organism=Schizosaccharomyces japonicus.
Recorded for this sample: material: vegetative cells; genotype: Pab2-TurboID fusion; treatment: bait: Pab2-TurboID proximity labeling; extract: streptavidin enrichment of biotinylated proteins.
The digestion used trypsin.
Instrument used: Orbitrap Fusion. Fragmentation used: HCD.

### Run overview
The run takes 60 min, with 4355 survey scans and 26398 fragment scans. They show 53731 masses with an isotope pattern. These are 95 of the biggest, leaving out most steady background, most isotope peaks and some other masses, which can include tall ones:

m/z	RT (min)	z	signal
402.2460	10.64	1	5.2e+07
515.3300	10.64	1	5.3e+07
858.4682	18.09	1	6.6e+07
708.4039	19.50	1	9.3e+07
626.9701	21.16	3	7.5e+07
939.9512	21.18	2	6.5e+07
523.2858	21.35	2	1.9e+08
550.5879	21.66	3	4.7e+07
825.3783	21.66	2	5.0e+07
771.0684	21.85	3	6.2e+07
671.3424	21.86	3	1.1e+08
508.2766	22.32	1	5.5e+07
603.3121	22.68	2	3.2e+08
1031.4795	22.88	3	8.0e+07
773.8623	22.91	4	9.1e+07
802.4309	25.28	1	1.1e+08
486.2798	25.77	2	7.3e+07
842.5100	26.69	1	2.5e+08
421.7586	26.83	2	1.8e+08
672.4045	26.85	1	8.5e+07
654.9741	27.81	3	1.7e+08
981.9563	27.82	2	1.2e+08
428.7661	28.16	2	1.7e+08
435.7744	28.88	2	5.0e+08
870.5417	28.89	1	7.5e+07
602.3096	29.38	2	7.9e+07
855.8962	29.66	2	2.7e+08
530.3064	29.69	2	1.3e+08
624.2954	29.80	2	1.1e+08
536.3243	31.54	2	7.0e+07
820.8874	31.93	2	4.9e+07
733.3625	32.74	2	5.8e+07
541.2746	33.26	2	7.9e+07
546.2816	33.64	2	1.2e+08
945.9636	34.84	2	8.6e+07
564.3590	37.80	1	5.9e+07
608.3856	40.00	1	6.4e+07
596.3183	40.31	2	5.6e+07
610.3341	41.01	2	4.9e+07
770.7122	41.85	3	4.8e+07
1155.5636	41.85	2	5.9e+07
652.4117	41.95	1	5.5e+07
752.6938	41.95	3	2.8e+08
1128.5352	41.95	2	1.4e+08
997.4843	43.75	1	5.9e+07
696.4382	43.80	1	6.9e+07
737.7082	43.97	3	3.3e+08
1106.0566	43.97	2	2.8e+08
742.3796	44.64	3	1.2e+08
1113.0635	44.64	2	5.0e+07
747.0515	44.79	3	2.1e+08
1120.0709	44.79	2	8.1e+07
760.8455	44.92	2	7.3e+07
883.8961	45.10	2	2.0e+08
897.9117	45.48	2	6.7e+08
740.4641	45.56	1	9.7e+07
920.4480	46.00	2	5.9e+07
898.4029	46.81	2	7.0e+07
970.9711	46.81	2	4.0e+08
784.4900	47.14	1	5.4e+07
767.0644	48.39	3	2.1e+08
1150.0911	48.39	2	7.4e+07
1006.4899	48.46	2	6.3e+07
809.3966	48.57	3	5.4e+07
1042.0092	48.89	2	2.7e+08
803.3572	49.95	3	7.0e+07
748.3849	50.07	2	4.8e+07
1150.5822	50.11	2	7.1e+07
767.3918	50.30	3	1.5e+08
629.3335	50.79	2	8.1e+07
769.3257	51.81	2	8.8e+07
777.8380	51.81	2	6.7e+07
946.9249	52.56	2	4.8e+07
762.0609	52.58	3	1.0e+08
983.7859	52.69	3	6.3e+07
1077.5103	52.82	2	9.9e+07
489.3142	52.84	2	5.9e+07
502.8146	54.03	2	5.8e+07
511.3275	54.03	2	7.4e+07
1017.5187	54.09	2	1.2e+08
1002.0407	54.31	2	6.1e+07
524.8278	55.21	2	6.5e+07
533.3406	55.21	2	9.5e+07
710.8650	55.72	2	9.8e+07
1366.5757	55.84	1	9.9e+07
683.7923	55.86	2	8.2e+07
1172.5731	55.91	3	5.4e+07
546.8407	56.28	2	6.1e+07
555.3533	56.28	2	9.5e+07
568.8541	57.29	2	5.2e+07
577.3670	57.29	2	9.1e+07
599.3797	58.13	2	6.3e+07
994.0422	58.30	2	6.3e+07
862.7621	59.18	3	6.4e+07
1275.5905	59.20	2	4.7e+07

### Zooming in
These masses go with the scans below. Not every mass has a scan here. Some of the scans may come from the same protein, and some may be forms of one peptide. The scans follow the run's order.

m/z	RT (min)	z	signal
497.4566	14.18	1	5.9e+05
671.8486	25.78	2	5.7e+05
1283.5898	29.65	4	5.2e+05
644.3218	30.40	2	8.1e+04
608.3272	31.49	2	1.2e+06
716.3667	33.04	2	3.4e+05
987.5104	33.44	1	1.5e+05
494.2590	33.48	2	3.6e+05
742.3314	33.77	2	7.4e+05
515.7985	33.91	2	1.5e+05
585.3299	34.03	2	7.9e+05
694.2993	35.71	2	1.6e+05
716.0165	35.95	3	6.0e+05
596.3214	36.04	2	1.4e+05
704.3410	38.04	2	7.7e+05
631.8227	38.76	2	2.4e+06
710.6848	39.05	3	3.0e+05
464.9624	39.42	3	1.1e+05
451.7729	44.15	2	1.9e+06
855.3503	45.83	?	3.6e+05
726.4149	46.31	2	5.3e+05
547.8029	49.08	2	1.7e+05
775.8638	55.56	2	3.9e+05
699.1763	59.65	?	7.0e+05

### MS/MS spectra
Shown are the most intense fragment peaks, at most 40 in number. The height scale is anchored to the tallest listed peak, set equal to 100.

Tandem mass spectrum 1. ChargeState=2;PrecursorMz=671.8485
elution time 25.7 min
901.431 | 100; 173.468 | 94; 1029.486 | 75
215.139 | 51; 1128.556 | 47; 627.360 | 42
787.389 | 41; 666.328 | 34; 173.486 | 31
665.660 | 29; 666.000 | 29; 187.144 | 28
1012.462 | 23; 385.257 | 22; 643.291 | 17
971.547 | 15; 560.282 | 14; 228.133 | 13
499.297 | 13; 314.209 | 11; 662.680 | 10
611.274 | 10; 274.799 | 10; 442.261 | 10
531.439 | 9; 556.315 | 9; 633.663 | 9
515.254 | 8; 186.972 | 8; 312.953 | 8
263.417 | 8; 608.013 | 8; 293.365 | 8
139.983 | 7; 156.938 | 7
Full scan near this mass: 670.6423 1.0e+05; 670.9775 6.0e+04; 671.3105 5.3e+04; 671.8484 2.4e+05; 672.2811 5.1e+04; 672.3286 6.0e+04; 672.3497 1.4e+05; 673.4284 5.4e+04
Peptide matches:
  TLVQNC[Carbamidomethyl]GANPIR (near certain, 99%)
From: T-complex protein 1 subunit gamma (cct3, B6K4K7)
Matched peaks: 187.144 -> a2, 215.139 -> b2, 228.133 -> internal VQ, 314.209 -> b3, 385.257 -> y3, 442.261 -> b4, 499.297 -> y4, 515.254 -> y9(2+), 556.315 -> b5, 627.360 -> y6, 787.389 -> y7, 901.431 -> y8, 1012.462 -> y9-NH3, 1029.486 -> y9, 1128.556 -> y10

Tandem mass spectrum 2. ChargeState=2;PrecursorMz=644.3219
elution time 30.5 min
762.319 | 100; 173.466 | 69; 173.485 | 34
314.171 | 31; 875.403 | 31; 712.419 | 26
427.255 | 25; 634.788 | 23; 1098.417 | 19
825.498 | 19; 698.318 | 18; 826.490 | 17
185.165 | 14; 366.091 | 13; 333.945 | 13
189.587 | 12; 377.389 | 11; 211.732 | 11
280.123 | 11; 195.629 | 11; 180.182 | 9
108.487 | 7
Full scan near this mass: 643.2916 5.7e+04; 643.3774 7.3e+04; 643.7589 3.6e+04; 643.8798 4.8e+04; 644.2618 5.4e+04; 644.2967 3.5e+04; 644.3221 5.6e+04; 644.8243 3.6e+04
Peptide matches:
  VDVVLPDNM[Oxidation]NR (very likely, 85%)
From: Signal recognition particle subunit Sec65 (sec65, B6K2I5)
Matched peaks: 314.171 -> b3, 427.255 -> internal DVVL, 698.318 -> y6-CH4SO, 762.319 -> y6, 875.403 -> y7

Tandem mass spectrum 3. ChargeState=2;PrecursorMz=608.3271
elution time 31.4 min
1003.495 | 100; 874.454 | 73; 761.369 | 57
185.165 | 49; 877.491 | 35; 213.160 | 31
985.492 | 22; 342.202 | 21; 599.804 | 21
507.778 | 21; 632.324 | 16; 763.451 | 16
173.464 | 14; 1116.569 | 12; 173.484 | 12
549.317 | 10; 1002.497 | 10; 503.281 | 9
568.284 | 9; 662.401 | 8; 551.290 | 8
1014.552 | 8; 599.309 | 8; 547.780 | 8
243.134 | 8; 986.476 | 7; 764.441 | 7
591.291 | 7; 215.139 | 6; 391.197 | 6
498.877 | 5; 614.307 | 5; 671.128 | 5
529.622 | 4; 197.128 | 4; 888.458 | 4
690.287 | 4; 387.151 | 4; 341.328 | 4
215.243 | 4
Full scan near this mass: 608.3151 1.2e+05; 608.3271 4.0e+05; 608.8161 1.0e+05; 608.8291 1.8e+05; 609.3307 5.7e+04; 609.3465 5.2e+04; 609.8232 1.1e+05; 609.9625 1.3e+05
Peptide matches:
  VLEIEEEQVK (near certain, 99%)
From: T-complex protein 1 subunit gamma (cct3, B6K4K7)
Matched peaks: 185.165 -> a2, 213.160 -> b2, 215.139 -> internal LE-CO, 243.134 -> internal LE, 342.202 -> b3, 387.151 -> internal EEQ, 503.281 -> y4, 632.324 -> y5, 761.369 -> y6, 874.454 -> y7, 985.492 -> y8-H2O, 986.476 -> y8-NH3, 1003.495 -> y8, 1116.569 -> y9

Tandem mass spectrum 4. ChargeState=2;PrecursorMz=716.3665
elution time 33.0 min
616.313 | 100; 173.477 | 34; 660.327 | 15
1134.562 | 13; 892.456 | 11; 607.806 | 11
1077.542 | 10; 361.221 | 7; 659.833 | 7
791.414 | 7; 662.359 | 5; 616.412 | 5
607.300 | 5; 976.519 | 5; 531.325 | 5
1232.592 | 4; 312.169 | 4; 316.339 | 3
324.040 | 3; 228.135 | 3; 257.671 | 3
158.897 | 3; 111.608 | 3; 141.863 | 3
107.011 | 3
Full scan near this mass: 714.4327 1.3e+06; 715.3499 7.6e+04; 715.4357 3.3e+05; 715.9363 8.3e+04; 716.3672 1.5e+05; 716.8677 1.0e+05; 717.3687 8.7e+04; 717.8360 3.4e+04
Peptide matches:
  LSPGGGATEMAVSVR (near certain, 99%)
From: T-complex protein 1 subunit gamma (cct3, B6K4K7)
Matched peaks: 361.221 -> y3, 531.325 -> y5, 607.300 -> y13-H2O(2+), 607.806 -> y13-NH3(2+), 616.313 -> y13(2+), 659.833 -> y14(2+), 791.414 -> y7, 892.456 -> y8, 1077.542 -> y11, 1134.562 -> y12

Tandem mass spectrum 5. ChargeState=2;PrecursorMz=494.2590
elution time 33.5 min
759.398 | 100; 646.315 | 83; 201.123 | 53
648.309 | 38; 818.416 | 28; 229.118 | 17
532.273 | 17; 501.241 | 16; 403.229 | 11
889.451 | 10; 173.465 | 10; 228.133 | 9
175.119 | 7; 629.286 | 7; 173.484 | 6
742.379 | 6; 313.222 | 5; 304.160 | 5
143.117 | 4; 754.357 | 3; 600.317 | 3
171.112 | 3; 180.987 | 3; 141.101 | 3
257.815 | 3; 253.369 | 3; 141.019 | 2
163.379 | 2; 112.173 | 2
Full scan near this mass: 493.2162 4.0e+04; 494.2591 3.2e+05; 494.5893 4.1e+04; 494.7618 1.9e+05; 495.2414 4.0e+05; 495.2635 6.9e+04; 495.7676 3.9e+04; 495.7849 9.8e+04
Peptide matches:
  DIINEVER (near certain, 99%)
From: T-complex protein 1 subunit gamma (cct3, B6K4K7)
Matched peaks: 175.119 -> y1, 201.123 -> a2, 228.133 -> internal IN, 229.118 -> b2, 304.160 -> y2, 403.229 -> y3, 532.273 -> y4, 629.286 -> y5-NH3, 646.315 -> y5, 742.379 -> y6-NH3, 759.398 -> y6

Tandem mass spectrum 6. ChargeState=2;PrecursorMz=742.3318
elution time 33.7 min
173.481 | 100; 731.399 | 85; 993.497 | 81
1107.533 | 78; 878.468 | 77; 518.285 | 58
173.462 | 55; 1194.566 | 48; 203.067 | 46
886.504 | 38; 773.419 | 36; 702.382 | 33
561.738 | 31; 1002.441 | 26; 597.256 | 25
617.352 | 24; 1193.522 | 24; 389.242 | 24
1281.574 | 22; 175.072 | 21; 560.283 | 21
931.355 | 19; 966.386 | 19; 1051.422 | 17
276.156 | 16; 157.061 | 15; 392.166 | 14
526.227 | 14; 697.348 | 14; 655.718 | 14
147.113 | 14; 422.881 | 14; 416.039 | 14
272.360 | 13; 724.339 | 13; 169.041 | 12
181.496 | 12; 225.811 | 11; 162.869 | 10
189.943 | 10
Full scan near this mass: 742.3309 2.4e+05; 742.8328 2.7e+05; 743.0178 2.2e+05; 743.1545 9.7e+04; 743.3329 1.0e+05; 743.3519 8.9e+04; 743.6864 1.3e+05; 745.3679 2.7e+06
Peptide matches:
  SDSSNDFNVELEK (near certain, 99%)
From: Topoisomerase II-associated deadenylation-dependent mRNA-decapping factor (pdc2, B6K1V3)
Matched peaks: 147.113 -> y1, 175.072 -> a2, 203.067 -> b2, 276.156 -> y2, 389.242 -> y3, 518.285 -> y4, 617.352 -> y5, 731.399 -> y6, 878.468 -> y7, 966.386 -> b9, 993.497 -> y8, 1107.533 -> y9, 1194.566 -> y10

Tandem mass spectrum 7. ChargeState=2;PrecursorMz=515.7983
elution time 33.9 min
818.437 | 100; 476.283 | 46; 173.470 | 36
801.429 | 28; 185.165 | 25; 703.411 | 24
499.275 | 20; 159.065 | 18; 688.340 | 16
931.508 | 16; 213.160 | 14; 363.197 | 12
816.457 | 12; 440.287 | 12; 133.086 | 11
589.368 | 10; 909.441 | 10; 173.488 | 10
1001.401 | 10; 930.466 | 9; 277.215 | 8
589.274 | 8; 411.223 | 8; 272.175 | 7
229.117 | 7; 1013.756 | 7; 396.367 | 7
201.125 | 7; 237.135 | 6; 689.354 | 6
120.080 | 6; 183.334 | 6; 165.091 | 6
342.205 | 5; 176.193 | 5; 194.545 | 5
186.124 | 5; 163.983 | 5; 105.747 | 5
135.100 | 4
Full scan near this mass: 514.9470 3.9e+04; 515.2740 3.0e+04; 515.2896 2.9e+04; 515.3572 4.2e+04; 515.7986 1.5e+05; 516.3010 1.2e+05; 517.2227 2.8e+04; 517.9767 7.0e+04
Peptide matches:
  VLDNIITSR (near certain, 99%)
From: Topoisomerase II-associated deadenylation-dependent mRNA-decapping factor (pdc2, B6K1V3)
Matched peaks: 185.165 -> a2, 201.125 -> internal LD-CO, 213.160 -> b2, 229.117 -> internal LD, 363.197 -> y3, 476.283 -> y4, 589.368 -> y5, 703.411 -> y6, 818.437 -> y7, 931.508 -> y8

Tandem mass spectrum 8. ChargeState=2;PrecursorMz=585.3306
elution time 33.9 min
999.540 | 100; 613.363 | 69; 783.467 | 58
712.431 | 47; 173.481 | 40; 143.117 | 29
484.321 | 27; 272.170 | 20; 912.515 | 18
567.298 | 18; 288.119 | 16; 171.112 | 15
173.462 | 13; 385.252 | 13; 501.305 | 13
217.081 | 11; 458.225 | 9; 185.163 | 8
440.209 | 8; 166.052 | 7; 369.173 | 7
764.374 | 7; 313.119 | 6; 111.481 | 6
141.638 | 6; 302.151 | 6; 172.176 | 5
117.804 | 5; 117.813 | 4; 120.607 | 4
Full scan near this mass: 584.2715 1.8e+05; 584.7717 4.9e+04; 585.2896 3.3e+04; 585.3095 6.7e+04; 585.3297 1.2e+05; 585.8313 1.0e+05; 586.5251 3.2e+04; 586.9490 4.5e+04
Peptide matches:
  AVSEAVEVIPR (near certain, 99%)
From: T-complex protein 1 subunit gamma (cct3, B6K4K7)
Matched peaks: 143.117 -> a2, 171.112 -> b2, 217.081 -> internal SE, 272.170 -> y2, 288.119 -> internal SEA, 369.173 -> b4-H2O, 385.252 -> y3, 440.209 -> b5-H2O, 458.225 -> b5, 484.321 -> y4, 613.363 -> y5, 712.431 -> y6, 783.467 -> y7, 912.515 -> y8, 999.540 -> y9

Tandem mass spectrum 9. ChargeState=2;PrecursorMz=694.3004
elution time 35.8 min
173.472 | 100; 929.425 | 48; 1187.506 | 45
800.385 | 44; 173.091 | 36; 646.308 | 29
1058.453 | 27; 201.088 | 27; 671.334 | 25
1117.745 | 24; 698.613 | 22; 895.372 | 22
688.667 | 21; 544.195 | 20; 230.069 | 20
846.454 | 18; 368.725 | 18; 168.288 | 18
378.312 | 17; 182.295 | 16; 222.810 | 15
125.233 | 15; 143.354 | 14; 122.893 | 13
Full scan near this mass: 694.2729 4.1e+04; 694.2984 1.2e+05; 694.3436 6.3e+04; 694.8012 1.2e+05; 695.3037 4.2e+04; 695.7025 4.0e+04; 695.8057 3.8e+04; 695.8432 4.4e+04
Peptide matches:
  AEEEEEEFTFK (near certain, 99%)
From: Cytochrome c oxidase subunit (cox12, B6K2N7)
Matched peaks: 173.091 -> a2, 201.088 -> b2, 671.334 -> y5, 800.385 -> y6, 929.425 -> y7, 1058.453 -> y8, 1187.506 -> y9

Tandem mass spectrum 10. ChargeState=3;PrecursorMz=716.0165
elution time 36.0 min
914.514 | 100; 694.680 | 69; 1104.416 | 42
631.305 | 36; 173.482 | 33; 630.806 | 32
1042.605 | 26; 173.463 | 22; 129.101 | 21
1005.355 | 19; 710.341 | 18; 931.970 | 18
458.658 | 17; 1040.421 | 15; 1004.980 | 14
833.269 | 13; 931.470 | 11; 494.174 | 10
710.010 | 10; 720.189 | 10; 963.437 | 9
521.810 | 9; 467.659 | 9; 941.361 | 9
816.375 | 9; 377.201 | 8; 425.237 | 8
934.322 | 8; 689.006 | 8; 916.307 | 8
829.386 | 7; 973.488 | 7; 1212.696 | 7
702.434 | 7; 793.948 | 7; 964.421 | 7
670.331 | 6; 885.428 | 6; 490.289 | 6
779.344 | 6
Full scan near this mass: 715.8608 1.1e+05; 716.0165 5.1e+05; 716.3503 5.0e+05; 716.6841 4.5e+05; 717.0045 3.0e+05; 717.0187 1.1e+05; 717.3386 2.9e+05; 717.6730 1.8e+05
Peptide matches:
  HM[Oxidation]C[Carbamidomethyl]DC[Carbamidomethyl]ITAVKPDLVITEK (near certain, 99%)
From: T-complex protein 1 subunit gamma (cct3, B6K4K7)
Matched peaks: 129.101 -> y1-H2O, 377.201 -> y3, 425.237 -> internal PDLV, 458.658 -> b7-H2O(2+), 467.659 -> b7(2+), 490.289 -> y4, 494.174 -> b8-H2O(2+), 521.810 -> y9(2+), 670.331 -> y17(3+), 694.680 -> p-CH4SO(3+), 702.434 -> y6, 710.010 -> p-H2O(3+), 710.341 -> p-NH3(3+), 720.189 -> b5, 779.344 -> b13(2+), 793.948 -> y14(2+), 833.269 -> b6, 885.428 -> b15(2+), 914.514 -> y8, 916.307 -> b7-H2O, 931.470 -> y16(2+), 931.970 -> y16(2+) 13C, 934.322 -> b7, 941.361 -> b8-CH4SO, 1004.980 -> y17(2+), 1005.355 -> b8, 1040.421 -> b9-CH4SO, 1042.605 -> y9, 1104.416 -> b9, 1212.696 -> y11

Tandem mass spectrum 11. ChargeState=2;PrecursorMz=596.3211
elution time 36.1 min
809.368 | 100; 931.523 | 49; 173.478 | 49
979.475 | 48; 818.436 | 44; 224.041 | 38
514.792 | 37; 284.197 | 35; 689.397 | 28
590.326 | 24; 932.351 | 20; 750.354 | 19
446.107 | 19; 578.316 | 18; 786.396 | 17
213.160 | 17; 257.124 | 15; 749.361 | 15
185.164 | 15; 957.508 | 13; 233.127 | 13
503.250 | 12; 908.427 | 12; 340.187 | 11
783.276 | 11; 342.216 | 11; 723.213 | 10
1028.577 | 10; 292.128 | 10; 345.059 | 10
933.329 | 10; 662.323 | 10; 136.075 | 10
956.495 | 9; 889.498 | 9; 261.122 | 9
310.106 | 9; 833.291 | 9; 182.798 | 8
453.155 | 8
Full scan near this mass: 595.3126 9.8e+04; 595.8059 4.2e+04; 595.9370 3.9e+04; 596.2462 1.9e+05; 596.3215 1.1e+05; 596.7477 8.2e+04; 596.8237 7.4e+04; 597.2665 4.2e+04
Peptide matches:
  YPLEVTNSIR (very likely, 90%)
From: NADPH dehydrogenase (SJAG_05015, B6K8D7)
Matched peaks: 136.075 -> imm. Y, 233.127 -> a2, 261.122 -> b2, 340.187 -> internal PLE, 503.250 -> b4, 514.792 -> y9(2+), 590.326 -> y5, 689.397 -> y6, 818.436 -> y7, 931.523 -> y8, 1028.577 -> y9

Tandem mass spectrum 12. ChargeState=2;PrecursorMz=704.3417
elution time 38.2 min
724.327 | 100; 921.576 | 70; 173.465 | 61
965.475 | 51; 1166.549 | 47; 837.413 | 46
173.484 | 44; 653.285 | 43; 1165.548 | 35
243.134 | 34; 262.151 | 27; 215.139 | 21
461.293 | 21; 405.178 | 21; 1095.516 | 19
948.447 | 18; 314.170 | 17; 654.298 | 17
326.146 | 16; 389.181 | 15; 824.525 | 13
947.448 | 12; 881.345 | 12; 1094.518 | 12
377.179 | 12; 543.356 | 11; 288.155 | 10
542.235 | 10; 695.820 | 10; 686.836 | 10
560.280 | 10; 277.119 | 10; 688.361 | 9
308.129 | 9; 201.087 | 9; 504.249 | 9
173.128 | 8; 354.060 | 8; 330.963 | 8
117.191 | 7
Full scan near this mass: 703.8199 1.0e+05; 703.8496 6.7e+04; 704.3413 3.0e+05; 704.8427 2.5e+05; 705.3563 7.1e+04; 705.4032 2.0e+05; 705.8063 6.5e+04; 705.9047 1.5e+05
Peptide matches:
  LEAEQLAFEDSR (near certain, 99%)
From: Topoisomerase II-associated deadenylation-dependent mRNA-decapping factor (pdc2, B6K1V3)
Matched peaks: 201.087 -> internal EA, 215.139 -> a2, 243.134 -> b2, 262.151 -> y2, 277.119 -> internal FE, 314.170 -> b3, 377.179 -> y3, 653.285 -> y5, 695.820 -> p-NH3(2+), 724.327 -> y6, 837.413 -> y7, 947.448 -> y8-H2O, 948.447 -> y8-NH3, 965.475 -> y8, 1094.518 -> y9, 1165.548 -> y10, 1166.549 -> y10 13C

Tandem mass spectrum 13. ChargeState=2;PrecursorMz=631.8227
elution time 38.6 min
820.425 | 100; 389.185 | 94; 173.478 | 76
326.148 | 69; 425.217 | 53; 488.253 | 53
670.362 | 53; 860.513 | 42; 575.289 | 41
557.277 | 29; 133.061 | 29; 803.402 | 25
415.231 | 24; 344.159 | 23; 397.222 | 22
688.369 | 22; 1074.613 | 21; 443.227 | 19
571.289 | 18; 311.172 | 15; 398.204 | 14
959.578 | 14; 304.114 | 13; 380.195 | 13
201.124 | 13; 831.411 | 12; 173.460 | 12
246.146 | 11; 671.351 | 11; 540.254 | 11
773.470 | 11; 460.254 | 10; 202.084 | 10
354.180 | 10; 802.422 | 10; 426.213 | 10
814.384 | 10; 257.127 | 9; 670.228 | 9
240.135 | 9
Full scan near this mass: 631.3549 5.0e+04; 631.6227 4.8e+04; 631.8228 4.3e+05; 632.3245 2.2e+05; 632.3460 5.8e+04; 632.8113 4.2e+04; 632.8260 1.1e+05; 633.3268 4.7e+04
Peptide matches: none found

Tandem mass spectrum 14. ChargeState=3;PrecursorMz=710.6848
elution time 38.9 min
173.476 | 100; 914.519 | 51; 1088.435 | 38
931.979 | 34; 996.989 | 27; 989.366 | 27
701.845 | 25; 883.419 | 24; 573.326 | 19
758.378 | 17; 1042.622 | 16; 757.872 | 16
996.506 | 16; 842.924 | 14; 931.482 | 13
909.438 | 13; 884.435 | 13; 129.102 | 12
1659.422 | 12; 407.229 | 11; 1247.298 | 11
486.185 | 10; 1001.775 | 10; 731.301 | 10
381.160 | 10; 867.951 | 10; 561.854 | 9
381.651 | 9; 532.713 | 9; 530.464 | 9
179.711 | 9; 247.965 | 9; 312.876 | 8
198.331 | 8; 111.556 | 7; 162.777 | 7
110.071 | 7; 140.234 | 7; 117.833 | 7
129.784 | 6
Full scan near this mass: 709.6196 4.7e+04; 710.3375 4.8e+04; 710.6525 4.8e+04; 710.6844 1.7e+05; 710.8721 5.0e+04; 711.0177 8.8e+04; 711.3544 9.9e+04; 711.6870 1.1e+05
Compared with scan 10, this peptide measures about 16.00 Da lighter. Recurring here: that scan's y8, y9 and y16(2+). Shifted by that mass, divided by the ion's charge: that scan's b8 to 989.366, b9 to 1088.435, y17(2+) to 996.989.
Peptide matches:
  HMC[Carbamidomethyl]DC[Carbamidomethyl]ITAVKPDLVITEK (very likely, 90%)
From: T-complex protein 1 subunit gamma (cct3, B6K4K7)
Matched peaks: 110.071 -> imm. H, 129.102 -> y1-H2O, 486.185 -> b8-H2O(2+), 914.519 -> y8, 931.482 -> y16(2+), 989.366 -> b8, 996.989 -> y17(2+), 1042.622 -> y9, 1088.435 -> b9

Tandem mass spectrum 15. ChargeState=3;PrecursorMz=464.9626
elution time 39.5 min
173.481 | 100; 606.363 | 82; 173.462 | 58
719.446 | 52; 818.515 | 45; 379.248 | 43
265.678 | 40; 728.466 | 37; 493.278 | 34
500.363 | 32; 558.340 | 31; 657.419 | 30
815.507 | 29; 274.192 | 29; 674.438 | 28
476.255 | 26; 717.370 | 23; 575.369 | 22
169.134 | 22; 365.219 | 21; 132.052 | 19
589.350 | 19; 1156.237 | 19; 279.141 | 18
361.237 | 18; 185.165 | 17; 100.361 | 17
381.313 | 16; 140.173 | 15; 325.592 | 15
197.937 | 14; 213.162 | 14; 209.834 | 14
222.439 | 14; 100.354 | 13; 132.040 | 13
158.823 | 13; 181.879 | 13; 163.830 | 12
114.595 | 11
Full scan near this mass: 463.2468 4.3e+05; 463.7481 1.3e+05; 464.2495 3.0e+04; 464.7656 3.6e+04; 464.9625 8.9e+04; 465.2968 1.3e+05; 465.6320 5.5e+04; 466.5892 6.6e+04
Peptide matches:
  KIHPVVIIQAFK (near certain, 99%)
From: T-complex protein 1 subunit gamma (cct3, B6K4K7)
Matched peaks: 361.237 -> b3-H2O, 365.219 -> y3, 379.248 -> b3, 476.255 -> y4-NH3, 493.278 -> y4, 558.340 -> b5-NH3, 575.369 -> b5, 606.363 -> y5, 674.438 -> b6, 719.446 -> y6, 818.515 -> y7

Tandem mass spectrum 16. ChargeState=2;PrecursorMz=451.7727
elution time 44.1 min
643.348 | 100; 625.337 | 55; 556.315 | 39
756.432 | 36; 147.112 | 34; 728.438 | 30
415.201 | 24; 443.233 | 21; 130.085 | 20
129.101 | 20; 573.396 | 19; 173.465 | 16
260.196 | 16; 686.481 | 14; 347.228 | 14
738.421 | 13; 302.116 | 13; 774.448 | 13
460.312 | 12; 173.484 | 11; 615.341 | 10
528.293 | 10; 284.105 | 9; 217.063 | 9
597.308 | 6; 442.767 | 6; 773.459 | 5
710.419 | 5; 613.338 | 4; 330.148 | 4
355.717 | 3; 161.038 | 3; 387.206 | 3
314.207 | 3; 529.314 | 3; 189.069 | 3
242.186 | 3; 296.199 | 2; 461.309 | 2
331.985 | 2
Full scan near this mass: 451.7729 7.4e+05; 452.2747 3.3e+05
Peptide matches:
  MPTISLIK (likely, 75%)
From: Boi family protein (pob1, B6JXY8), if the peptide is right
Matched peaks: 129.101 -> y1-H2O, 130.085 -> y1-NH3, 147.112 -> y1, 242.186 -> y2-H2O, 260.196 -> y2, 296.199 -> internal ISL-H2O, 314.207 -> internal ISL, 330.148 -> b3, 442.767 -> p-H2O(2+), 443.233 -> b4, 460.312 -> y4, 573.396 -> y5, 625.337 -> b6-H2O, 643.348 -> b6, 728.438 -> a7, 738.421 -> b7-H2O, 756.432 -> b7

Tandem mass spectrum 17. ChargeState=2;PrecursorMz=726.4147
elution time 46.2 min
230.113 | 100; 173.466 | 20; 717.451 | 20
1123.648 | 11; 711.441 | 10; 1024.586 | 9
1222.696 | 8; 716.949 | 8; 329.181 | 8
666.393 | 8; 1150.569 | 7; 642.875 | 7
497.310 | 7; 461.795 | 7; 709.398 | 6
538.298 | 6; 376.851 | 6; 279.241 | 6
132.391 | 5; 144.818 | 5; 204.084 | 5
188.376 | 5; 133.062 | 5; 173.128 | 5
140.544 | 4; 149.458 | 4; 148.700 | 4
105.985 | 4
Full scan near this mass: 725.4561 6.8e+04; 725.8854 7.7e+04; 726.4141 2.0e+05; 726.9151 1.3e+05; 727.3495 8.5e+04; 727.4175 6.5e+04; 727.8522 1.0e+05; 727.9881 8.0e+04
Peptide matches:
  LLGNVTIAQGGVVPN (very likely, 90%)
From: Histone H2A (hta1, B6K5G7)
Matched peaks: 133.062 -> y1, 230.113 -> y2, 329.181 -> y3, 497.310 -> b5, 711.441 -> b7, 1024.586 -> b11, 1123.648 -> b12, 1222.696 -> b13

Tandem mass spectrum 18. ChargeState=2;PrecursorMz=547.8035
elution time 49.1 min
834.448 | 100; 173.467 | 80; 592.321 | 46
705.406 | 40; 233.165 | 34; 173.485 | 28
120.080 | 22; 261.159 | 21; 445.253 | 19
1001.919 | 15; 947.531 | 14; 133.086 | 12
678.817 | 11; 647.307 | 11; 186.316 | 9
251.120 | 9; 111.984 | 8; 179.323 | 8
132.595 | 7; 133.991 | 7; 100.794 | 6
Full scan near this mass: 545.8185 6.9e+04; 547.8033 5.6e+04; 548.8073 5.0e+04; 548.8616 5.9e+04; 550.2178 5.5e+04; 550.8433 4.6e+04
Peptide matches:
  FLEIFQAAR (near certain, 99%)
From: Coatomer subunit alpha (cop1, B6K763)
Matched peaks: 120.080 -> imm. F, 233.165 -> a2, 261.159 -> b2, 445.253 -> y4, 592.321 -> y5, 705.406 -> y6, 834.448 -> y7, 947.531 -> y8

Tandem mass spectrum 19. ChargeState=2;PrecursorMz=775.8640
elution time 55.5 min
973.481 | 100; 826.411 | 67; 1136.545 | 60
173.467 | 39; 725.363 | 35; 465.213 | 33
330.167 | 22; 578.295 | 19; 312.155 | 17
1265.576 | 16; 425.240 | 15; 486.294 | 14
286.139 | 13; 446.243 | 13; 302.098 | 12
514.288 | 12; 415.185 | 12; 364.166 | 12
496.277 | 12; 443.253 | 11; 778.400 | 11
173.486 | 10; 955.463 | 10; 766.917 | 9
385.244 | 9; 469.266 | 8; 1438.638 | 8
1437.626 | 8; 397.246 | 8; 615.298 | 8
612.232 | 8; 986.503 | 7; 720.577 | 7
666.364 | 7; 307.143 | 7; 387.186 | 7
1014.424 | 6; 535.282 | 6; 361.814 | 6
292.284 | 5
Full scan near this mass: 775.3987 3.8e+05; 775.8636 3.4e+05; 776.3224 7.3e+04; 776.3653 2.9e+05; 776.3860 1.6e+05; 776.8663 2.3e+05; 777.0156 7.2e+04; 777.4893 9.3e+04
Peptide matches:
  IGDEYFTFLTGC[Carbamidomethyl]K (near certain, 99%)
From: T-complex protein 1 subunit gamma (cct3, B6K4K7)
Matched peaks: 286.139 -> b3, 302.098 -> internal GDE, 307.143 -> y2, 364.166 -> y3, 387.186 -> a4, 415.185 -> b4, 465.213 -> y4, 578.295 -> y5, 725.363 -> y6, 826.411 -> y7, 955.463 -> y8-H2O, 973.481 -> y8, 1136.545 -> y9, 1265.576 -> y10, 1437.626 -> y12, 1438.638 -> y12 13C

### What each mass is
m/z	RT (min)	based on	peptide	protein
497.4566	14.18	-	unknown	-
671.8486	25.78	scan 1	TLVQNC[Carbamidomethyl]GANPIR	cct3
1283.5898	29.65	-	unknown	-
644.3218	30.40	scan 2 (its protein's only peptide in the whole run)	VDVVLPDNM[Oxidation]NR	sec65 (rests on one peptide)
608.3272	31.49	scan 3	VLEIEEEQVK	cct3
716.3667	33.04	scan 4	LSPGGGATEMAVSVR	cct3
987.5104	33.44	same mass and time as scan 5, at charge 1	DIINEVER	cct3
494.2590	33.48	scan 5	DIINEVER	cct3
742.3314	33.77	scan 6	SDSSNDFNVELEK	pdc2
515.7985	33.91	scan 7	VLDNIITSR	pdc2
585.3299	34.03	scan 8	AVSEAVEVIPR	cct3
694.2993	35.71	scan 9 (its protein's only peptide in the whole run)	AEEEEEEFTFK	cox12 (rests on one peptide)
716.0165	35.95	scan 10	HM[Oxidation]C[Carbamidomethyl]DC[Carbamidomethyl]ITAVKPDLVITEK	cct3
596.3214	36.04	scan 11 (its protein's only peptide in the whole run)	YPLEVTNSIR	NADPH dehydrogenase (B6K8D7) (rests on one peptide)
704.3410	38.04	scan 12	LEAEQLAFEDSR	pdc2
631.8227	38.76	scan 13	unknown	-
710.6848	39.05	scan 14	HMC[Carbamidomethyl]DC[Carbamidomethyl]ITAVKPDLVITEK	cct3
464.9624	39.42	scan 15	KIHPVVIIQAFK	cct3
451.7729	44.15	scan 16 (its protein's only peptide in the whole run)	MPTISLIK (uncertain)	pob1, if the peptide is right (rests on one peptide)
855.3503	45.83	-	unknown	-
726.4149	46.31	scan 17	LLGNVTIAQGGVVPN	hta1
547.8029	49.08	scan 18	FLEIFQAAR	cop1
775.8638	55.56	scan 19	IGDEYFTFLTGC[Carbamidomethyl]K	cct3
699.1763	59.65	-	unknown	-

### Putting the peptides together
- Scans 1, 3, 4, 5, 8, 10, 14, 15 and 19: 8 peptides of T-complex protein 1 subunit gamma (cct3, B6K4K7). These scans cover residues 114-125, 265-292, 353-365, 380-387, 405-419 and 437-459 of its 528 residues.
- Scans 6, 7 and 12: 3 peptides of Topoisomerase II-associated deadenylation-dependent mRNA-decapping factor (pdc2, B6K1V3). These scans cover residues 76-87, 103-115 and 687-695 of its 725 residues.